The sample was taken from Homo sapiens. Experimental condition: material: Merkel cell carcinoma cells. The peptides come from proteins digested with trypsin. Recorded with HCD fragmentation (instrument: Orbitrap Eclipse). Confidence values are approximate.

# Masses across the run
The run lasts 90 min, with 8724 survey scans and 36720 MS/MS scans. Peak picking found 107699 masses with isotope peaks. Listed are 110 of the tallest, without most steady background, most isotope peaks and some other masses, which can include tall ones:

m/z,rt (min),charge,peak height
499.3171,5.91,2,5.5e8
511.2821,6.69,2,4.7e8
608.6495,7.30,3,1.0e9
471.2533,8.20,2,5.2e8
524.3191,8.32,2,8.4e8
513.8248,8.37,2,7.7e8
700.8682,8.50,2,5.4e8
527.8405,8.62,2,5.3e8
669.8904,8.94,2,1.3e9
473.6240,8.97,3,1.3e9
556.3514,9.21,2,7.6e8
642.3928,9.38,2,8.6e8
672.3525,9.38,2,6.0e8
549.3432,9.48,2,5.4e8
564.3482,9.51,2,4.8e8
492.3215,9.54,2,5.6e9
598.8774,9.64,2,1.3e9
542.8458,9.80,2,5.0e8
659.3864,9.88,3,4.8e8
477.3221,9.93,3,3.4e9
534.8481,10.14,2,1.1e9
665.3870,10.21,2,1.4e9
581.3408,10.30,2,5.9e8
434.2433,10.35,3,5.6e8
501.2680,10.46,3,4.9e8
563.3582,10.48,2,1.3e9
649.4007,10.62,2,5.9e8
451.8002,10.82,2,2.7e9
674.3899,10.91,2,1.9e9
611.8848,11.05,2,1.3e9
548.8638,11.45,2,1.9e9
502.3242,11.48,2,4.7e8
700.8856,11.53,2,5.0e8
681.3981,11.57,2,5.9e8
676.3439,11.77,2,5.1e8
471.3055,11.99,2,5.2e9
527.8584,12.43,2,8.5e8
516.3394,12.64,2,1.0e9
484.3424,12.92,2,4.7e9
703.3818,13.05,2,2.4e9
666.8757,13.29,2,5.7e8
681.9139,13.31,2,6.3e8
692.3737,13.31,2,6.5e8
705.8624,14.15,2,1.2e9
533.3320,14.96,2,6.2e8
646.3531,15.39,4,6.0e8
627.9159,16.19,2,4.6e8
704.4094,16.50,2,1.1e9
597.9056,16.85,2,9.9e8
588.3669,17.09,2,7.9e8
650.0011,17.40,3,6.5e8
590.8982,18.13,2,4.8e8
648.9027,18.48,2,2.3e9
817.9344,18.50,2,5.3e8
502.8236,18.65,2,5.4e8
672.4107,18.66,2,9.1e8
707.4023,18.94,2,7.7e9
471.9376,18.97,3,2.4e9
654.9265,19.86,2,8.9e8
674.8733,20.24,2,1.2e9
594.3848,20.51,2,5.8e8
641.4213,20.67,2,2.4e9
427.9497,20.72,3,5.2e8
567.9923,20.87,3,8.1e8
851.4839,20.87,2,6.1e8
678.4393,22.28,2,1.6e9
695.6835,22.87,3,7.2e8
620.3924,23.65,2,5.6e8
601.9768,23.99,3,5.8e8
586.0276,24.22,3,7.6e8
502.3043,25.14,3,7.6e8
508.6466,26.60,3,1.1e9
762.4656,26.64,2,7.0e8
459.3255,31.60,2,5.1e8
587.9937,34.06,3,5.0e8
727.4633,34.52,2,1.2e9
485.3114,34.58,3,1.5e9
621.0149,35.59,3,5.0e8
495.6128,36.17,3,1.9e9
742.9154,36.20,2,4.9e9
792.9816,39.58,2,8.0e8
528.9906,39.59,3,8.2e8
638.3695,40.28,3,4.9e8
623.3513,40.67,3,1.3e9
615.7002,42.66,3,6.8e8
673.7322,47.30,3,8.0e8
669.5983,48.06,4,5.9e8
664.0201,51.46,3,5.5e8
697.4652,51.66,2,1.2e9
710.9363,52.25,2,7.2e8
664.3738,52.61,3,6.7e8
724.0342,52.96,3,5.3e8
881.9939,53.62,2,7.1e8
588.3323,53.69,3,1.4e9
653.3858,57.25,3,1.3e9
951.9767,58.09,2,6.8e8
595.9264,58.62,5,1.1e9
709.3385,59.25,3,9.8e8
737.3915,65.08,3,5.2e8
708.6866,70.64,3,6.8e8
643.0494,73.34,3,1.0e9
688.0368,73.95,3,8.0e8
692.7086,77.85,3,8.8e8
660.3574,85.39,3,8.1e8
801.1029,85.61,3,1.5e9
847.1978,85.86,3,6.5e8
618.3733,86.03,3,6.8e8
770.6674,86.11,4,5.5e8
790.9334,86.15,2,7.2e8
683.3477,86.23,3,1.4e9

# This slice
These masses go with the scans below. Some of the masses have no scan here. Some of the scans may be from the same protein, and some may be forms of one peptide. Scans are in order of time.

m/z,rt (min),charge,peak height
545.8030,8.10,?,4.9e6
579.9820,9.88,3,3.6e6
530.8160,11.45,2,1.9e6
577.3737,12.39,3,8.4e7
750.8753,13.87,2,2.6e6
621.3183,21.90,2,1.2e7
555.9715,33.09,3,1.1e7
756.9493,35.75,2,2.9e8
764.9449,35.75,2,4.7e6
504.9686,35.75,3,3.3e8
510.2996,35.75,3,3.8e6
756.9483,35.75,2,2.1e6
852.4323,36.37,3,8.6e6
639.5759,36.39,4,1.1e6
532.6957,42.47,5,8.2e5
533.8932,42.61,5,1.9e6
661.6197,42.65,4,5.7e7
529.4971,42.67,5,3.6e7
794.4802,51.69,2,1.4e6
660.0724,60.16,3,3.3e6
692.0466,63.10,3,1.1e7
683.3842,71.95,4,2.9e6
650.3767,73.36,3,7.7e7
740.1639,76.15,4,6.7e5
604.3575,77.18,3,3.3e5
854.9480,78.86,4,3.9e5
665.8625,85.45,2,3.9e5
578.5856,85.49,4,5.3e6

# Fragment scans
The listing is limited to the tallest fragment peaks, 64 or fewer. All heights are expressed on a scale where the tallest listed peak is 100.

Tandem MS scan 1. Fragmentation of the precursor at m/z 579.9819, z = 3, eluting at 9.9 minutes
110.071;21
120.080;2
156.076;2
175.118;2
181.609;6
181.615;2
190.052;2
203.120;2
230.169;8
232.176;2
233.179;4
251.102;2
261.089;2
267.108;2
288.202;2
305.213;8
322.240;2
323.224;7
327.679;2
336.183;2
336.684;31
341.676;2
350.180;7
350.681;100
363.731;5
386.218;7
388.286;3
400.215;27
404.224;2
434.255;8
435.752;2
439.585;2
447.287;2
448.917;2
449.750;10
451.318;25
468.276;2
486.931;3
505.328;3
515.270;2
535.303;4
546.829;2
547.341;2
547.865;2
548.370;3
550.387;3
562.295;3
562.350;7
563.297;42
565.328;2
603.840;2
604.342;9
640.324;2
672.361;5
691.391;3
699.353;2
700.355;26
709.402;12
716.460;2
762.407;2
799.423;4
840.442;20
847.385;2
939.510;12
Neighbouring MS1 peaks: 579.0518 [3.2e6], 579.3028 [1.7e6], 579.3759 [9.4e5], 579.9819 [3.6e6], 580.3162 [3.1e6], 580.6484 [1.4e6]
Candidate sequences:
1. (+304.21)-EEHVVMEEK(+304.21), 99%
Identified fragments: immonium H = 110.071, internal ME = 261.089, internal EH = 267.108, cleaved tag = 305.213, b3-H2O++ = 341.676, b3++ = 350.681, b4++ = 400.215, b1 = 434.255, b5++ = 449.750, y1 = 451.318, b6++ = 515.270, a2 = 535.303, y2-H2O = 562.350, b2 = 563.297, a3 = 672.361, y3-H2O = 691.391, b3 = 700.355, y3 = 709.402, b4 = 799.423, y4 = 840.442, y5 = 939.510

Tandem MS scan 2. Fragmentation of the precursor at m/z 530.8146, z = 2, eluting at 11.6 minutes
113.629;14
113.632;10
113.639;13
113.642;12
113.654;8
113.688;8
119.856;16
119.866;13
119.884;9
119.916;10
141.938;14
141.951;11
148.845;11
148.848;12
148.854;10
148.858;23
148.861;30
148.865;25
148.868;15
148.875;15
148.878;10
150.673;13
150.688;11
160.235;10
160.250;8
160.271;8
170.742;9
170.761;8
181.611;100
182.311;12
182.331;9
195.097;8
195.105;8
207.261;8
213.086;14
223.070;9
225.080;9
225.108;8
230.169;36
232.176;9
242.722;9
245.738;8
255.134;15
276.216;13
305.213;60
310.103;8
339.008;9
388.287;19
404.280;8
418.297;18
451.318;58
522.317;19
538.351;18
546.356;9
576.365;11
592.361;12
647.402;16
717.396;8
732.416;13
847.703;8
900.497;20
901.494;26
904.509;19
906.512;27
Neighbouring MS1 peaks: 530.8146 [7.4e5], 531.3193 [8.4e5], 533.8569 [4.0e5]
Candidate sequences: none found

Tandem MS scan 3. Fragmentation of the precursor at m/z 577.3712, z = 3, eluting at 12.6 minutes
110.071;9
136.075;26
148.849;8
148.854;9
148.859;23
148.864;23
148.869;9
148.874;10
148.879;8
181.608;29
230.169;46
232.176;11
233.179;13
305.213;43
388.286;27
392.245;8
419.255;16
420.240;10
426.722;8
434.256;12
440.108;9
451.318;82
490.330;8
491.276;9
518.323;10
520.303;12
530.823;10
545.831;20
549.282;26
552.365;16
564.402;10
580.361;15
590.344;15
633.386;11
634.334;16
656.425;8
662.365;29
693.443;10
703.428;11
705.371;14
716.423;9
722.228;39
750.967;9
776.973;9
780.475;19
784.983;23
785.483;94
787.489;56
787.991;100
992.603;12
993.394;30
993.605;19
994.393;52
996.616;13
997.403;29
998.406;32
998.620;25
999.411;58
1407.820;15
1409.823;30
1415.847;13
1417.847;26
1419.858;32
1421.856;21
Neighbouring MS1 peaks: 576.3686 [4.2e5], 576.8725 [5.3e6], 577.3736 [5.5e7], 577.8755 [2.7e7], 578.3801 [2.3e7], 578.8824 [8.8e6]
Candidate sequences:
1. (+304.21)-NVK(+304.21)SLEK(+304.21), 90%
Identified fragments: cleaved tag = 305.213, b1 = 419.255, y1 = 451.318, a2 = 490.330, b2 = 518.323, y2 = 580.361, y6++ = 656.425, y3 = 693.443, y4 = 780.475

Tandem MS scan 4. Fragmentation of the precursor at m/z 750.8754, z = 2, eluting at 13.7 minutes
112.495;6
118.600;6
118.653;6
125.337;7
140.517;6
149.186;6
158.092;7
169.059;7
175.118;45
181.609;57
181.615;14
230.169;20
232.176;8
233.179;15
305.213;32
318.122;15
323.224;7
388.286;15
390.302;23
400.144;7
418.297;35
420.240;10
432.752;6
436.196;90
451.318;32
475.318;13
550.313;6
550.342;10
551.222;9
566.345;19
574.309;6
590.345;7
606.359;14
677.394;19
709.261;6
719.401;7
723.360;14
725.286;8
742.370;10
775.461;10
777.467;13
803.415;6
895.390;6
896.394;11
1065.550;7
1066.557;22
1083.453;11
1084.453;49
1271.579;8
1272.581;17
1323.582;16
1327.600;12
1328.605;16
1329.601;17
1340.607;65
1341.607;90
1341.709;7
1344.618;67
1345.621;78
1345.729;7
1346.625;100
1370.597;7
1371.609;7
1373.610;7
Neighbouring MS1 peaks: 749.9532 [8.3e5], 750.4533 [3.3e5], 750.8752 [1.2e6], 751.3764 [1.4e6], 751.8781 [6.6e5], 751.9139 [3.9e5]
Candidate sequences:
1. (+304.21)-LGMAVSSDTC(+57.02)R, 99%
Identified fragments: y1-NH3 = 158.092, y1 = 175.118, cleaved tag = 305.213, y2-NH3 = 318.122, a1 = 390.302, b1 = 418.297, y3 = 436.196, b2 = 475.318, y4 = 551.222, b3 = 606.359, b4 = 677.394, y6 = 725.286, y8 = 895.390, b8 = 1065.550, y10 = 1083.453

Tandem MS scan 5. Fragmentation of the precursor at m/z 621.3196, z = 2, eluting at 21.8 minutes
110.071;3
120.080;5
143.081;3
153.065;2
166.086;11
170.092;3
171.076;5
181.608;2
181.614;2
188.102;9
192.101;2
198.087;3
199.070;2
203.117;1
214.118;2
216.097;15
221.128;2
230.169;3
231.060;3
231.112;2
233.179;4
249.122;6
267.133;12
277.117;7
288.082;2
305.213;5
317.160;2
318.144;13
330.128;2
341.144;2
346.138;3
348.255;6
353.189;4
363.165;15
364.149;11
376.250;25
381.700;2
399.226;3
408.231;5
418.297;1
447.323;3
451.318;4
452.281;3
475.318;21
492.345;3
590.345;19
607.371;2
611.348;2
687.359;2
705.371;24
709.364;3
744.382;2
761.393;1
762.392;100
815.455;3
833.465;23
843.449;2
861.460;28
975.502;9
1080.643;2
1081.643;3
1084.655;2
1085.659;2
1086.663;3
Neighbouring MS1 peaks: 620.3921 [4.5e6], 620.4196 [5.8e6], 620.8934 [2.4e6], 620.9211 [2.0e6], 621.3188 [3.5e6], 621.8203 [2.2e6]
Candidate sequences:
1. (+304.21)-AVDDGVNTF, 99%
Identified fragments: immonium F = 120.080, y1 = 166.086, internal NT-CO = 188.102, internal NT-H2O = 198.087, internal VN = 214.118, internal NT = 216.097, internal DD = 231.060, y2-H2O = 249.122, y2 = 267.133, internal DDG = 288.082, cleaved tag = 305.213, internal VDD = 330.128, a1 = 348.255, y3-H2O = 363.165, y3-NH3 = 364.149, b1 = 376.250, a2 = 447.323, b2 = 475.318, b3 = 590.345, b4-H2O = 687.359, b4 = 705.371, b5-H2O = 744.382, b5 = 762.392, a6 = 833.465, b6-H2O = 843.449, b6 = 861.460, b7 = 975.502

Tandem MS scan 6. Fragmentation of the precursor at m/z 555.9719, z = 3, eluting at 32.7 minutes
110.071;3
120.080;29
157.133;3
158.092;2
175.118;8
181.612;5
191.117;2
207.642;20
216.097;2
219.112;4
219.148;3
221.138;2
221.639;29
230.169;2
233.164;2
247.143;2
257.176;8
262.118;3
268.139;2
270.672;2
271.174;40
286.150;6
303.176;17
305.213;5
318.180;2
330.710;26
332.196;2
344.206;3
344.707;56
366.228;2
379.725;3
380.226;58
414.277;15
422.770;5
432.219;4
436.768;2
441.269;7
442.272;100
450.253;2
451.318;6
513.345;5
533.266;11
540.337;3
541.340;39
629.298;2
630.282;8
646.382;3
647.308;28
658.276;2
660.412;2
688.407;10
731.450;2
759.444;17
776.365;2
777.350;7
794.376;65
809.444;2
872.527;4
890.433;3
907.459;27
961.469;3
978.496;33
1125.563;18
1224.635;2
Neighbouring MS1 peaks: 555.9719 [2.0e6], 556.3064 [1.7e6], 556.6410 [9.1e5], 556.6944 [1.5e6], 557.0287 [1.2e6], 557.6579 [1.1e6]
Candidate sequences:
1. (+304.21)-HVFAIFNTEQR, 99%
Identified fragments: immonium H = 110.071, immonium F = 120.080, y1-NH3 = 158.092, y1 = 175.118, internal FA-CO = 191.117, internal NT = 216.097, internal FA = 219.112, internal VF-CO = 219.148, b1++ = 221.639, internal VF = 247.143, internal FN = 262.118, b2++ = 271.174, y2-NH3 = 286.150, y2 = 303.176, cleaved tag = 305.213, internal VFA = 318.180, internal FAI = 332.196, b3++ = 344.707, b4++ = 380.226, a1 = 414.277, y3 = 432.219, b5++ = 436.768, b1 = 442.272, a2 = 513.345, y4 = 533.266, b2 = 541.340, y5-H2O = 629.298, y5-NH3 = 630.282, y5 = 647.308, a3 = 660.412, b3 = 688.407, a4 = 731.450, b4 = 759.444, y6-H2O = 776.365, y6-NH3 = 777.350, y6 = 794.376, b5 = 872.527, y7-NH3 = 890.433, y7 = 907.459, y8-NH3 = 961.469, y8 = 978.496, y9 = 1125.563, y10 = 1224.635

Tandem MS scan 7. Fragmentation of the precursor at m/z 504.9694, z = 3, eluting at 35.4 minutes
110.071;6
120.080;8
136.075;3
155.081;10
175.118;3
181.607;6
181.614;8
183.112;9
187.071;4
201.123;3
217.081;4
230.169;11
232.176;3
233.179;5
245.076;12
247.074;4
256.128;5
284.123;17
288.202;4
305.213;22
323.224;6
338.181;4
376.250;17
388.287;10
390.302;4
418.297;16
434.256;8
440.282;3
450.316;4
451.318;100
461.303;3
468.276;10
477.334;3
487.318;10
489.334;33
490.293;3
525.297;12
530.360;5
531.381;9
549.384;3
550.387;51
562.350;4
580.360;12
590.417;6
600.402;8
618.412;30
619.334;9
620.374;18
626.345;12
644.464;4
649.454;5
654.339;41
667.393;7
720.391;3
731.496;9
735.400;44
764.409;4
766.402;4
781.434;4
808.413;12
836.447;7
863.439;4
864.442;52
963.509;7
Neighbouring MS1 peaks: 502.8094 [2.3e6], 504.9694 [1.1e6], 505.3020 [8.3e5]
Candidate sequences:
1. (+304.21)-ALMDEVVK(+304.21), 99%
Identified fragments: internal DE-CO = 217.081, internal DE = 245.076, internal MD = 247.074, cleaved tag = 305.213, b1 = 376.250, y1 = 451.318, b2 = 489.334, y2 = 550.387, b3 = 620.374, y3 = 649.454, b4 = 735.400, a5 = 836.447, b5 = 864.442, b6 = 963.509

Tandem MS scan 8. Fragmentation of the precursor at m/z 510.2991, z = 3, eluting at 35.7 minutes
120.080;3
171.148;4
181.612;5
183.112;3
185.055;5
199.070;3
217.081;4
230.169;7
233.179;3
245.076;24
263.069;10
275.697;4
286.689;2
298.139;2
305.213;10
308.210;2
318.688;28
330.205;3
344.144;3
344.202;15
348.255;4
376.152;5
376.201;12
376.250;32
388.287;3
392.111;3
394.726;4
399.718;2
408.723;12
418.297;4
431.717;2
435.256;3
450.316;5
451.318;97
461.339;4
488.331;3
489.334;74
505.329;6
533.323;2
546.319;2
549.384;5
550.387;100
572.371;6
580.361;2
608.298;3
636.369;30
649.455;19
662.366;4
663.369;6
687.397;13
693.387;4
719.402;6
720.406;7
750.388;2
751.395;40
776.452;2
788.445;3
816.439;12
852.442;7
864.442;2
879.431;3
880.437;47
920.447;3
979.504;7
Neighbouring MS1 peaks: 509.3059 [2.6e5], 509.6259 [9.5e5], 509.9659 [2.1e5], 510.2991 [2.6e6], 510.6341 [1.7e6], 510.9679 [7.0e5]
Compared with scan 7, this peptide measures about 15.99 Da heavier. The peaks in common include that scan's b1, b2, y1, y2 and y3. Shifted by that mass: scan 7's b3 to 636.369, b4 to 751.395, b5 to 880.437, b6 to 979.504.
Candidate sequences:
1. (+304.21)-ALM(+15.99)DEVVK(+304.21), 99%
Identified fragments: internal DE-CO = 217.081, internal DE = 245.076, internal M(+15.99)D = 263.069, y2++ = 275.697, cleaved tag = 305.213, internal DEV = 344.144, a1 = 348.255, internal LM(+15.99)D = 376.152, b1 = 376.250, internal M(+15.99)DE = 392.111, y1 = 451.318, a2 = 461.339, b2 = 489.334, y2 = 550.387, b3-CH4SO = 572.371, b3 = 636.369, y3 = 649.455, b4-CH4SO = 687.397, b4 = 751.395, b5-CH4SO = 816.439, a5 = 852.442, b5 = 880.437, b6 = 979.504

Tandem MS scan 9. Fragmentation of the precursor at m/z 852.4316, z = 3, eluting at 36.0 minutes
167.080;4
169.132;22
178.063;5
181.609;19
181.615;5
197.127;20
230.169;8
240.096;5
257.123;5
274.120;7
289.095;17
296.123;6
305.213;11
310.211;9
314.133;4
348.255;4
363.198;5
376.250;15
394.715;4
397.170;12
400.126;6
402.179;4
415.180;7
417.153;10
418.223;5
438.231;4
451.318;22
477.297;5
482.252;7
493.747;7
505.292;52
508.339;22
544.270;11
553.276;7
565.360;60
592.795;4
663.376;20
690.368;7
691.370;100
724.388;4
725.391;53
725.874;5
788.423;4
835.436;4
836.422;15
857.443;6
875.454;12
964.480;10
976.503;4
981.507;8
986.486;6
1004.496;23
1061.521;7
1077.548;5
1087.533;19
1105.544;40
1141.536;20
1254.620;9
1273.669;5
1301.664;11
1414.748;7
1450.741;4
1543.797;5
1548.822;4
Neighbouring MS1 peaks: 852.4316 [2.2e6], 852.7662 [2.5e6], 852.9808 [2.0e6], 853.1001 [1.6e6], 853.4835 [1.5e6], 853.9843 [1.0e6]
Candidate sequences:
1. (+304.21)-AEWPSETPVLC(+57.02)QQC(+57.02)GGK(+304.21), 99%
Identified fragments: internal PV-CO = 169.132, internal PV = 197.127, internal QQ = 257.123, internal LC(+57.02) = 274.120, internal C(+57.02)Q = 289.095, internal PSE-H2O = 296.123, cleaved tag = 305.213, internal PVL = 310.211, internal PSE = 314.133, a1 = 348.255, y4++ = 363.198, b1 = 376.250, internal LC(+57.02)Q = 402.179, internal PSET = 415.180, internal C(+57.02)QQ = 417.153, y1 = 451.318, a2 = 477.297, b2 = 505.292, y2 = 508.339, y3 = 565.360, a3 = 663.376, b3 = 691.370, y4 = 725.391, y10++ = 725.874, b4 = 788.423, y5-NH3 = 836.422, b5-H2O = 857.443, b5 = 875.454, y6-NH3 = 964.480, a6 = 976.503, y6 = 981.507, b6-H2O = 986.486, b6 = 1004.496, a7 = 1077.548, b7-H2O = 1087.533, b7 = 1105.544, y7 = 1141.536, y8 = 1254.620, a9 = 1273.669, b9 = 1301.664, b10 = 1414.748, y10 = 1450.741

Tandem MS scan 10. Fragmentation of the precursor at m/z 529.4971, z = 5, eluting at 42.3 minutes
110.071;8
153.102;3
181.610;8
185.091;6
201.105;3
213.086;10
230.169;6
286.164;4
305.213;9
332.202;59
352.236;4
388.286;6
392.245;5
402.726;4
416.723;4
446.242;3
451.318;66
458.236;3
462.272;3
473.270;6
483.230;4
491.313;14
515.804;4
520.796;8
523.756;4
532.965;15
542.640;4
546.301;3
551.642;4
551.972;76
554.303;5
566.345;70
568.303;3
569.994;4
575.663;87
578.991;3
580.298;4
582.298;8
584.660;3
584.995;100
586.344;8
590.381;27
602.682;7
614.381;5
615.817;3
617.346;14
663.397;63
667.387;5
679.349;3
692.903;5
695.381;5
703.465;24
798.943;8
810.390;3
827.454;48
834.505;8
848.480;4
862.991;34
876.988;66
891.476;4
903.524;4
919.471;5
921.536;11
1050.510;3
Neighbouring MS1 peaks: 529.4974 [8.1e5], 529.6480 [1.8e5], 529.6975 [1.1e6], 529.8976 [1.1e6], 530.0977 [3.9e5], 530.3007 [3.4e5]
Candidate sequences:
1. (+304.21)-SVVLMSHLGRPDGVPMPDK(+304.21), 99%
Identified fragments: immonium H = 110.071, internal PD-CO = 185.091, internal PD = 213.086, cleaved tag = 305.213, y3++ = 332.202, b1 = 392.245, y1 = 451.318, b10+++ = 462.272, b2 = 491.313, b7-H2O++ = 520.796, b12+++ = 532.965, b13+++ = 551.972, y2 = 566.345, b14+++ = 584.995, b8++ = 586.344, b3 = 590.381, b15+++ = 617.346, y3 = 663.397, b10++ = 692.903, b4 = 703.465, b12++ = 798.943, b13++ = 827.454, b5 = 834.505, b14++ = 876.988, b6-H2O = 903.524, b6 = 921.536

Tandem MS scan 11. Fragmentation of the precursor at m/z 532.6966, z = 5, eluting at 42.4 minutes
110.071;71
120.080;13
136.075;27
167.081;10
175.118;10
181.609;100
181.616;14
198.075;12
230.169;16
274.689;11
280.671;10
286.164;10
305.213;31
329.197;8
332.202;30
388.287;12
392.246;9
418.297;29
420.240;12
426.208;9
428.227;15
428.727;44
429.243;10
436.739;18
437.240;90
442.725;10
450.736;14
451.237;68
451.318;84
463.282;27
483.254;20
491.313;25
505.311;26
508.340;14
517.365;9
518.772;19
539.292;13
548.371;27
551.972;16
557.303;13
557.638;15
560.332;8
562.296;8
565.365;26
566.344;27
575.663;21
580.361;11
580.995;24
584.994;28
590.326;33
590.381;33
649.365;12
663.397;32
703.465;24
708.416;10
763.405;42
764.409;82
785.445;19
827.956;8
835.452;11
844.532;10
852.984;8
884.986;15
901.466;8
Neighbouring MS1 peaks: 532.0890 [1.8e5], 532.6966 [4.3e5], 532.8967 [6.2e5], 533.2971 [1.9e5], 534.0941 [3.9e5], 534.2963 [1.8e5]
Against scan 10, this peptide measures about 16.00 Da heavier. Recurring here: scan 10's b1, b2, b3, b4, y1, y2, y3 and y3++. Shifted by that mass, divided by the ion's charge: scan 10's b13++ to 835.452, b13+++ to 557.303, b14++ to 884.986, b14+++ to 590.326.
Candidate sequences:
1. (+304.21)-SVVLM(+15.99)SHLGRPDGVPMPDK(+304.21), 98%
Identified fragments: immonium H = 110.071, cleaved tag = 305.213, y3++ = 332.202, b1 = 392.246, internal GRPD = 426.208, y5-H2O++ = 437.240, y1 = 451.318, b2 = 491.313, b13+++ = 557.303, b13+++ isotope = 557.638, y2 = 566.344, b14+++ = 590.326, b3 = 590.381, y3 = 663.397, b4 = 703.465, b13++ = 835.452, b14++ = 884.986

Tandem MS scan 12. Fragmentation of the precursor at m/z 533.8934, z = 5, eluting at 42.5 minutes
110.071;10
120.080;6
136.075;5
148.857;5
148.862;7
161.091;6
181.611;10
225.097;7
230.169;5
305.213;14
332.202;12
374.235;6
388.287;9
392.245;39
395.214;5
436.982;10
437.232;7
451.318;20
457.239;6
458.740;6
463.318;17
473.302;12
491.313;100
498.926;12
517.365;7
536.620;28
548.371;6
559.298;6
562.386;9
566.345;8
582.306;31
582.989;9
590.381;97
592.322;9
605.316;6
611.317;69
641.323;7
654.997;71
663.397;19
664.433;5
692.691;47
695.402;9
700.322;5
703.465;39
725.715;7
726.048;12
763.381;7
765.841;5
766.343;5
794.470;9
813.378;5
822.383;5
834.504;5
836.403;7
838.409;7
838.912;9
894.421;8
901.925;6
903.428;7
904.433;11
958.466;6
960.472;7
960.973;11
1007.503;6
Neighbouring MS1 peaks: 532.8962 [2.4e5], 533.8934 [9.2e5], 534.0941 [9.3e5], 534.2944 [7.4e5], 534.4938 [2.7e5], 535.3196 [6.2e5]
Compared with scan 10, this peptide measures about 21.98 Da heavier. The peaks in common include scan 10's b2, b3, b4, b5, y1, y2, y3 and y3++. Moved by the same mass, divided by the ion's charge: scan 10's b13+++ to 559.298, b14+++ to 592.322.
Candidate sequences:
1. (+304.21)-SVVLMSHLGRPDGVPMPDK(+304.21) with a sodium ion in place of a proton (+21.982 Da) (unlocalised), 90%
Identified fragments: immonium H = 110.071, internal SH = 225.097, cleaved tag = 305.213, y3++ = 332.202, b1 = 392.245, y1 = 451.318, a2 = 463.318, b2-H2O = 473.302, b2 = 491.313, y11+++ = 498.926, y12+++ = 536.620, b13+++ = 559.298, a3 = 562.386, y2 = 566.345, y13+++ = 582.306, b3 = 590.381, b14+++ = 592.322, y14+++ = 611.317, y9++ = 641.323, y15+++ = 654.997, y3 = 663.397, y16+++ = 692.691, b4 = 703.465, y17+++ = 725.715, y17+++ isotope = 726.048, b5 = 834.504

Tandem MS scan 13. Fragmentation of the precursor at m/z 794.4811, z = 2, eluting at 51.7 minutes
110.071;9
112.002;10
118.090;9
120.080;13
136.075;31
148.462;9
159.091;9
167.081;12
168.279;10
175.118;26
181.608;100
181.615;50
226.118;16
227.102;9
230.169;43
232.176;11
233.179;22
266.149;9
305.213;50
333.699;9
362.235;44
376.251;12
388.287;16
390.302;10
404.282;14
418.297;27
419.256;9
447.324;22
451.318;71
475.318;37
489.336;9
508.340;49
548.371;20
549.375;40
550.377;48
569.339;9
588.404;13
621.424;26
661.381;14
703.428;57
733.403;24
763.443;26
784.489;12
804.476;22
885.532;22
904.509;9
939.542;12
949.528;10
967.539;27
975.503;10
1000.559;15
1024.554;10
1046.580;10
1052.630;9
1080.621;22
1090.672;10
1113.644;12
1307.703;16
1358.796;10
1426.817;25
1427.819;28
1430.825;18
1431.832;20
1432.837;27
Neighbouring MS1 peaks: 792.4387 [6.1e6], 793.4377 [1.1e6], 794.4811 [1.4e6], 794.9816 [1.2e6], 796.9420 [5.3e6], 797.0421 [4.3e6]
Candidate sequences:
1. (+304.21)-GILDTYLGK(+304.21), 99%
Identified fragments: immonium Y = 136.075, cleaved tag = 305.213, b1 = 362.235, a2 = 447.324, y1 = 451.318, b2 = 475.318, y2 = 508.340, b3 = 588.404, y3 = 621.424, b4 = 703.428, y4 = 784.489, b5 = 804.476, y5 = 885.532, a6 = 939.542, b6-H2O = 949.528, b6 = 967.539, y6 = 1000.559, a7 = 1052.630, b7 = 1080.621, y7 = 1113.644

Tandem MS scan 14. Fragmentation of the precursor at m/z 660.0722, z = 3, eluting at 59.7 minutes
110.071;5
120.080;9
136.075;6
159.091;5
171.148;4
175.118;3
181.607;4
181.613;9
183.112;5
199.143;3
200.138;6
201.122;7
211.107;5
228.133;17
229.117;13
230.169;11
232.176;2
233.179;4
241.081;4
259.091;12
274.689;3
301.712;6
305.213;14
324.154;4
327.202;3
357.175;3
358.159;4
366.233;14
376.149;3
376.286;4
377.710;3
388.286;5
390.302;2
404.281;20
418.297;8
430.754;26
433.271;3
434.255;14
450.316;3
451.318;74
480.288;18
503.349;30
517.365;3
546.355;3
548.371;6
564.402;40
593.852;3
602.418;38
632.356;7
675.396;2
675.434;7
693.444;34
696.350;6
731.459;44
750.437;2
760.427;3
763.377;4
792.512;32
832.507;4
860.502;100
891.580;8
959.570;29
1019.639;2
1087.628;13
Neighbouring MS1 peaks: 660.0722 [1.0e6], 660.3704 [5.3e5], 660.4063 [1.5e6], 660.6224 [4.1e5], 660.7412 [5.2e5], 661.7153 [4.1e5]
Candidate sequences:
1. (+304.21)-VVVEEVQVVELK(+304.21), 99%
Identified fragments: internal VV-CO = 171.148, internal VV = 199.143, internal VQ-CO = 200.138, internal VE-CO = 201.122, internal VE-H2O = 211.107, internal VQ = 228.133, internal VE = 229.117, internal EE-H2O = 241.081, internal EE = 259.091, cleaved tag = 305.213, internal VQV = 327.202, internal EVQ = 357.175, internal VEE = 358.159, a1 = 376.286, b1 = 404.281, y1 = 451.318, b2 = 503.349, y2 = 564.402, b3 = 602.418, y3-H2O = 675.434, y3 = 693.444, b4 = 731.459, y4 = 792.512, a5 = 832.507, b5 = 860.502, y5 = 891.580, b6 = 959.570, y6 = 1019.639, b7 = 1087.628

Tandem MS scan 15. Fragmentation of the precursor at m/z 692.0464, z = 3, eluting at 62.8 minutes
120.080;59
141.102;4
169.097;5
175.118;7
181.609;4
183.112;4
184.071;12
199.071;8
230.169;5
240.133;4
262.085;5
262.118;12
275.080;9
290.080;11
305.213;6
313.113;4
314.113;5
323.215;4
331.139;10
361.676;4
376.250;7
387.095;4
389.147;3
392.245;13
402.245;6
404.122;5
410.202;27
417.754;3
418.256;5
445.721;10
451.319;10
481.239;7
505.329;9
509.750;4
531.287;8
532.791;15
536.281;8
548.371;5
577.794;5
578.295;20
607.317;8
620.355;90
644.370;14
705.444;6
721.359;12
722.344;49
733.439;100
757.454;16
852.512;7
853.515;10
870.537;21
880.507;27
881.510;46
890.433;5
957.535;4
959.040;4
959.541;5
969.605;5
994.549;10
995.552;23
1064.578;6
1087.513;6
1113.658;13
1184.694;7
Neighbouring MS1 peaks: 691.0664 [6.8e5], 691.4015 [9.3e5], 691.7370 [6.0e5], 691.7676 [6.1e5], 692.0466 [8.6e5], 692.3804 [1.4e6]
Candidate sequences:
1. (+304.21)-AC(+57.02)AN(+0.98)PAAGSVILLENLR, 99%
Identified fragments: y1 = 175.118, internal PAA = 240.133, cleaved tag = 305.213, b1 = 376.250, y3 = 402.245, y4 = 531.287, b2 = 536.281, b3 = 607.317, y5 = 644.370, b4 = 722.344, y6 = 757.454, y7-NH3 = 853.515, y7 = 870.537, b6 = 890.433, y8 = 969.605, b9-H2O = 1087.513, y10 = 1113.658, y11 = 1184.694

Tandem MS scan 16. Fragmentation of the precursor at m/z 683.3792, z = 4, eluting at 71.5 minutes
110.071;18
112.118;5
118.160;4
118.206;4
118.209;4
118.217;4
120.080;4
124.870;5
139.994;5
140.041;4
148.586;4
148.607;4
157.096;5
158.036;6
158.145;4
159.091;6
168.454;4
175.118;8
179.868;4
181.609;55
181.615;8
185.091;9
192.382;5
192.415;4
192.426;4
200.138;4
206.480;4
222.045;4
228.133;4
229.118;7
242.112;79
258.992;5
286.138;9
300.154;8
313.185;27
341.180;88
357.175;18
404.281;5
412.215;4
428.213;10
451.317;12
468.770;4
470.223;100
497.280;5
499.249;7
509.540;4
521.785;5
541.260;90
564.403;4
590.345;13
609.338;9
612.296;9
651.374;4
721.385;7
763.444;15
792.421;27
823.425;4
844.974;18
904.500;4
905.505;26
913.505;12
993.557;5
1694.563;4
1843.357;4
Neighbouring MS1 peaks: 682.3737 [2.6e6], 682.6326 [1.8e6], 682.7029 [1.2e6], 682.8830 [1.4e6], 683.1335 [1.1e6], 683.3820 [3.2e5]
Candidate sequences:
1. (+304.21)-VADMALHYANK(+304.21)YNIMLVR, 99%
Identified fragments: immonium H = 110.071, y1 = 175.118, b1 = 404.281, b7++ = 521.785, b3 = 590.345, y12+++ = 609.338, b4 = 721.385, y10++ = 763.444, b5 = 792.421, y11++ = 844.974, b6 = 905.505, y12++ = 913.505

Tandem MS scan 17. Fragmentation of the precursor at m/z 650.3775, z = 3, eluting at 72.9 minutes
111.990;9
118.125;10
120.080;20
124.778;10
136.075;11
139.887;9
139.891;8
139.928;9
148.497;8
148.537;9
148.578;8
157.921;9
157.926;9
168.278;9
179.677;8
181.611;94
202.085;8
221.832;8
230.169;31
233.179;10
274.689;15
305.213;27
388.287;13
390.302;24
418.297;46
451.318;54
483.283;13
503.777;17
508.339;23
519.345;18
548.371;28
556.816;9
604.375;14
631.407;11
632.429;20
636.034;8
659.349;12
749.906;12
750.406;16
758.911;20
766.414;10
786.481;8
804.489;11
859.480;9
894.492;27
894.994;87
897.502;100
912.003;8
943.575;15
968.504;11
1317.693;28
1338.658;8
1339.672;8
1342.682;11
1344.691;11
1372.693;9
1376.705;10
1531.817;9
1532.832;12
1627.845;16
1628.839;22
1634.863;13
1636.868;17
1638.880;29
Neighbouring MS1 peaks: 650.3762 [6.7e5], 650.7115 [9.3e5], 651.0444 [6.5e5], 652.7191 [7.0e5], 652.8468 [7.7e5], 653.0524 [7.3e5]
Candidate sequences:
1. (+304.21)-ITLPVDFVTADK(+304.21) + a sodium ion in place of a proton (+21.982 Da) (site open), 90%
Identified fragments: immonium F = 120.080, cleaved tag = 305.213, a1 = 390.302, b1 = 418.297, y1 = 451.318, y6++ = 503.777, b2 = 519.345, b3 = 632.429, y9++ = 659.349, y11++ = 766.414, y5 = 859.480, b6 = 943.575, y9 = 1317.693, y11 = 1531.817, y11 isotope = 1532.832

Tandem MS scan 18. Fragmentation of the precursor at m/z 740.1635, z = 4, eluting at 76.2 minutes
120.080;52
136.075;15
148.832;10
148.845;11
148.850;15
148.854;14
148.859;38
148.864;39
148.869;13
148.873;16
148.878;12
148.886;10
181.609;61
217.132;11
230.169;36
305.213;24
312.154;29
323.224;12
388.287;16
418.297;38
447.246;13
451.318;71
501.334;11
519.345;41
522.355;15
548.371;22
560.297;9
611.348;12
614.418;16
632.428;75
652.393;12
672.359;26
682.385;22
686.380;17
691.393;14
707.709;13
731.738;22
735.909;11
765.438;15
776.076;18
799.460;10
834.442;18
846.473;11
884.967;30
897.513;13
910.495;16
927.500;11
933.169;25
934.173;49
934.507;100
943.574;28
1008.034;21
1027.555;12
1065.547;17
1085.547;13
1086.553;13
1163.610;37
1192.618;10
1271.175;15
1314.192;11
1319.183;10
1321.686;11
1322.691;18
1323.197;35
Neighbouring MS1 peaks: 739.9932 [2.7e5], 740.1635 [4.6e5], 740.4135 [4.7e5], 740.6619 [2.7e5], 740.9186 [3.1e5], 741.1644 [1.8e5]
Relative to scan 17, this peptide measures about 1008.51 Da heavier. Recurring here: that scan's b1, b2, b3, b6 and y1. Shifted by that mass, divided by the ion's charge: that scan's y6++ to 1008.034 (y12++ here), y9++ to 1163.610 (y15++ here).
Candidate sequences:
1. (+304.21)-ITLPVDFVTADK(+304.21)FDENAK(+304.21) with a sodium ion in place of a proton (+21.982 Da); the site is not settled, 90%
Identified fragments: immonium F = 120.080, cleaved tag = 305.213, internal PVD = 312.154, b1 = 418.297, y1 = 451.318, b2-H2O = 501.334, b2 = 519.345, y2 = 522.355, b3-H2O = 614.418, b3 = 632.428, y12+++ = 672.359, prec-NH3++++ = 735.909, y4 = 765.438, y15+++ = 776.076, y9++ = 834.442, y10++ = 884.967, y11++ = 934.507, b6 = 943.574, y12++ = 1008.034, y13++ = 1065.547, y15++ = 1163.610

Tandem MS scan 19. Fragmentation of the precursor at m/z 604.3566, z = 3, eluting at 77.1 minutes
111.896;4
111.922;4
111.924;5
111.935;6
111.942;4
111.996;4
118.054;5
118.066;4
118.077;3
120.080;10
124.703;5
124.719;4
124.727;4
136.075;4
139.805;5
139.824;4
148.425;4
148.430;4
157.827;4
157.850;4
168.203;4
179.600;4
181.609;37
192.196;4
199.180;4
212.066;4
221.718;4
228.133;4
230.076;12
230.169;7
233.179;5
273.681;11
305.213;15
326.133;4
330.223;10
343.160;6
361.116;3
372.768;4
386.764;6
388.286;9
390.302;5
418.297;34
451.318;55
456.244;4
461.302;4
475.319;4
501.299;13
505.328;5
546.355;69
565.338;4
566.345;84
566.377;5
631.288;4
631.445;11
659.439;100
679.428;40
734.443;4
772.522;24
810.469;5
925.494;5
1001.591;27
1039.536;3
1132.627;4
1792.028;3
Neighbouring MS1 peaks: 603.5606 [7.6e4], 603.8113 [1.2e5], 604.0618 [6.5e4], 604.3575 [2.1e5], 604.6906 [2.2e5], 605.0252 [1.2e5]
Candidate sequences:
1. (+304.21)-IQLINN(+0.98)MLDK(+304.21), 95%
Identified fragments: internal IN = 228.133, internal NN(+0.98) = 230.076, cleaved tag = 305.213, internal INN(+0.98) = 343.160, internal NN(+0.98)M = 361.116, a1 = 390.302, b1 = 418.297, y1 = 451.318, internal LINN(+0.98) = 456.244, b2 = 546.355, y2 = 566.345, a3 = 631.445, b3 = 659.439, y3 = 679.428, b4 = 772.522, y4 = 810.469, y5 = 925.494, b6 = 1001.591, y6 = 1039.536, b7 = 1132.627

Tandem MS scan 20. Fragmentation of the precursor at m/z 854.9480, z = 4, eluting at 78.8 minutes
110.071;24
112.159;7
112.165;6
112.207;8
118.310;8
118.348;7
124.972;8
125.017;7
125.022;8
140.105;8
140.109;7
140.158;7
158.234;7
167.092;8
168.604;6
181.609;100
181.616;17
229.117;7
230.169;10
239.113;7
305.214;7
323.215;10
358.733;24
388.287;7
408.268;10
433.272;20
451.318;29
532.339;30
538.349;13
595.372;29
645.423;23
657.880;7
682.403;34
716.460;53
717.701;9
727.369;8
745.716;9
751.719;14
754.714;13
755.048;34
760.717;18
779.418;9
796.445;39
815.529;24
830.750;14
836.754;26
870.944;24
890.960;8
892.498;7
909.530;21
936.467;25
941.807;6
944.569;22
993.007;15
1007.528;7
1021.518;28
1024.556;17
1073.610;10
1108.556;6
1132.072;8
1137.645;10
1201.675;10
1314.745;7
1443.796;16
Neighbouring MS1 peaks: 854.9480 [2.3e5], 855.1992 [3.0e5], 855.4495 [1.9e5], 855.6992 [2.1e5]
Candidate sequences:
1. (+304.21)-QVLAVEEQLEHC(+57.02)MLGHTIDLNSGSK(+304.21), 99%
Identified fragments: immonium H = 110.071, internal VE = 229.117, internal HT = 239.113, cleaved tag = 305.214, b1 = 433.272, y1 = 451.318, b2 = 532.339, y2 = 538.349, y3 = 595.372, b3 = 645.423, y4 = 682.403, b4 = 716.460, b17+++ = 760.717, y5-NH3 = 779.418, y5 = 796.445, b5 = 815.529, b19+++ = 836.754, b12++ = 870.944, y6-NH3 = 892.498, y6 = 909.530, b13++ = 936.467, b6 = 944.569, b14++ = 993.007, y7-NH3 = 1007.528, b15++ = 1021.518, y7 = 1024.556, b7 = 1073.610, y17++ = 1108.556, y8 = 1137.645, b8 = 1201.675, b9 = 1314.745, b10 = 1443.796

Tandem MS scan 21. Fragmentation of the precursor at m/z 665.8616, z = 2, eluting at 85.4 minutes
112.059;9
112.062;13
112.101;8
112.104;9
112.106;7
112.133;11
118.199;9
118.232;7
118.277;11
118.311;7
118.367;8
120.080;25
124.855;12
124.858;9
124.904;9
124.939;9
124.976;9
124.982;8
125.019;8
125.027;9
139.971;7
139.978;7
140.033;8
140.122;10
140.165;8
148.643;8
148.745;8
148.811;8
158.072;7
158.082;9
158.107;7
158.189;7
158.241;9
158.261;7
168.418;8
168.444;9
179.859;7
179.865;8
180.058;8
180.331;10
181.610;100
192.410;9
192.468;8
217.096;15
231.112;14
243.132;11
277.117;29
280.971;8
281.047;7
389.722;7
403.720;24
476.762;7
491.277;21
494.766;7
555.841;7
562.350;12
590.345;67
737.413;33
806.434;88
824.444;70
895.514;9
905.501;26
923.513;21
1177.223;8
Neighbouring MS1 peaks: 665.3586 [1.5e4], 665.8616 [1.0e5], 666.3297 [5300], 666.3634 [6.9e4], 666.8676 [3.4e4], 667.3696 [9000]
Candidate sequences:
1. (+304.21)-GEVFSVLEF, 98%
Identified fragments: immonium F = 120.080, internal LE = 243.132, y2-H2O = 277.117, b2 = 491.277, a3 = 562.350, b3 = 590.345, b4 = 737.413, b5-H2O = 806.434, b5 = 824.444, a6 = 895.514, b6-H2O = 905.501, b6 = 923.513

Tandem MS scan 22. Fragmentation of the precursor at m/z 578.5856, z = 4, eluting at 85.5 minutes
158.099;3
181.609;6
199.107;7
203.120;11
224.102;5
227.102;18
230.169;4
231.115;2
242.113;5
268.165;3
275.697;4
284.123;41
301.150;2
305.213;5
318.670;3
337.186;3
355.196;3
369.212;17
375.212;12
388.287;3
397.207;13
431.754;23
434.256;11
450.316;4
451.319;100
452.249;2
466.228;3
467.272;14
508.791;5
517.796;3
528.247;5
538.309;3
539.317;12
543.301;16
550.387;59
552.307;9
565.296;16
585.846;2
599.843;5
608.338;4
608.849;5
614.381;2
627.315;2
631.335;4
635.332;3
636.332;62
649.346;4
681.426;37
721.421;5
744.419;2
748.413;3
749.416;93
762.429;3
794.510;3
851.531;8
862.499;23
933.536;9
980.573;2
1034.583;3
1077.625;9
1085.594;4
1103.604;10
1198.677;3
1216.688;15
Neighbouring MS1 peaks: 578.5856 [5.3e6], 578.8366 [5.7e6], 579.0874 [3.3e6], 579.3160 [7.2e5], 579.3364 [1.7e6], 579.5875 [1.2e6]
Candidate sequences:
1. (+304.21)-EMALLATSLPEGIMVK(+304.21), 99%
Identified fragments: internal PE-CO = 199.107, internal MV-CO = 203.120, internal PE = 227.102, internal MV = 231.115, y2++ = 275.697, internal PEG = 284.123, cleaved tag = 305.213, internal LPEG = 397.207, b1 = 434.256, y1 = 451.319, internal PEGIM = 528.247, y7++ = 539.317, y2 = 550.387, b2 = 565.296, a3 = 608.338, internal PEGIMV = 627.315, b3 = 636.332, y3 = 681.426, a4 = 721.421, b4 = 749.416, y4 = 794.510, y5 = 851.531, b5 = 862.499, b6 = 933.536, y6 = 980.573, b7 = 1034.583, y7 = 1077.625, b8-H2O = 1103.604, b9-H2O = 1216.688

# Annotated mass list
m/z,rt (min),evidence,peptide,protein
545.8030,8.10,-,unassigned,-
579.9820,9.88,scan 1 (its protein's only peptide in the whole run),(+304.21)-EEHVVMEEK(+304.21),ZDBF2 (rests on one peptide)
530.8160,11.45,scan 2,unassigned,-
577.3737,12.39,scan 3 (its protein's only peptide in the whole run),(+304.21)-NVK(+304.21)SLEK(+304.21),RPS20 (rests on one peptide)
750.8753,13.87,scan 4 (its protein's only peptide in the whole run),(+304.21)-LGMAVSSDTC(+57.02)R,COMMD6 (rests on one peptide)
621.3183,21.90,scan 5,(+304.21)-AVDDGVNTF,CCT8
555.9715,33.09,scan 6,(+304.21)-HVFAIFNTEQR,DNM2
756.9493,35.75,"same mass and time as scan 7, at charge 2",(+304.21)-ALMDEVVK(+304.21),PGK1
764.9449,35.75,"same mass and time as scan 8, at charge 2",(+304.21)-ALM(+15.99)DEVVK(+304.21),PGK1
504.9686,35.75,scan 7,(+304.21)-ALMDEVVK(+304.21),PGK1
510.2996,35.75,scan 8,(+304.21)-ALM(+15.99)DEVVK(+304.21),PGK1
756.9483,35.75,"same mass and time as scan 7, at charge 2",(+304.21)-ALMDEVVK(+304.21),PGK1
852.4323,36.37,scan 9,(+304.21)-AEWPSETPVLC(+57.02)QQC(+57.02)GGK(+304.21),UBE2O
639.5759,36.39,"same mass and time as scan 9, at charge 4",(+304.21)-AEWPSETPVLC(+57.02)QQC(+57.02)GGK(+304.21),UBE2O
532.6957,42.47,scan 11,(+304.21)-SVVLM(+15.99)SHLGRPDGVPMPDK(+304.21),PGK1
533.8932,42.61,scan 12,(+304.21)-SVVLMSHLGRPDGVPMPDK(+304.21) with a sodium ion in place of a proton (+21.982 Da) (unlocalised),PGK1
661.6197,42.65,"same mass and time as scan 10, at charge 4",(+304.21)-SVVLMSHLGRPDGVPMPDK(+304.21),PGK1
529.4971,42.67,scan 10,(+304.21)-SVVLMSHLGRPDGVPMPDK(+304.21),PGK1
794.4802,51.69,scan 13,(+304.21)-GILDTYLGK(+304.21),CCT8
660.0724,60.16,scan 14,(+304.21)-VVVEEVQVVELK(+304.21),UBE2O
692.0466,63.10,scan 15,(+304.21)-AC(+57.02)AN(+0.98)PAAGSVILLENLR,PGK1
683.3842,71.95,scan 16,(+304.21)-VADMALHYANK(+304.21)YNIMLVR,CCT8
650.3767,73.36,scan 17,(+304.21)-ITLPVDFVTADK(+304.21) + a sodium ion in place of a proton (+21.982 Da) (site open),PGK1
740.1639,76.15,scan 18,"(+304.21)-ITLPVDFVTADK(+304.21)FDENAK(+304.21), carrying a sodium ion in place of a proton (+21.982 Da) at an undetermined site",PGK1
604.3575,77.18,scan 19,(+304.21)-IQLINN(+0.98)MLDK(+304.21),PGK1
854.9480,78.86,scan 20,(+304.21)-QVLAVEEQLEHC(+57.02)MLGHTIDLNSGSK(+304.21),RAB9B
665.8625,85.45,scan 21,(+304.21)-GEVFSVLEF,UBE2O
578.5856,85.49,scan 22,(+304.21)-EMALLATSLPEGIMVK(+304.21),UBE2O

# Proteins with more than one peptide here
- Scans 5, 13 and 16: 3 peptides of T-complex protein 1 subunit theta (CCT8, P50990). These scans cover residues 297-314, 391-399 and 496-504 of its 548 residues.
- Scans 7, 8, 10, 11, 12, 15, 17, 18 and 19: 6 peptides of Phosphoglycerate kinase 1 (PGK1, P00558). These scans cover residues 57-75, 107-123, 221-230, 280-297 and 354-361 of its 417 residues.
- Scans 9, 14, 21 and 22: 4 peptides of (E3-independent) E2 ubiquitin-conjugating enzyme (UBE2O, Q9C0C9). These scans cover residues 294-305, 900-916, 926-934 and 961-976 of its 1292 residues.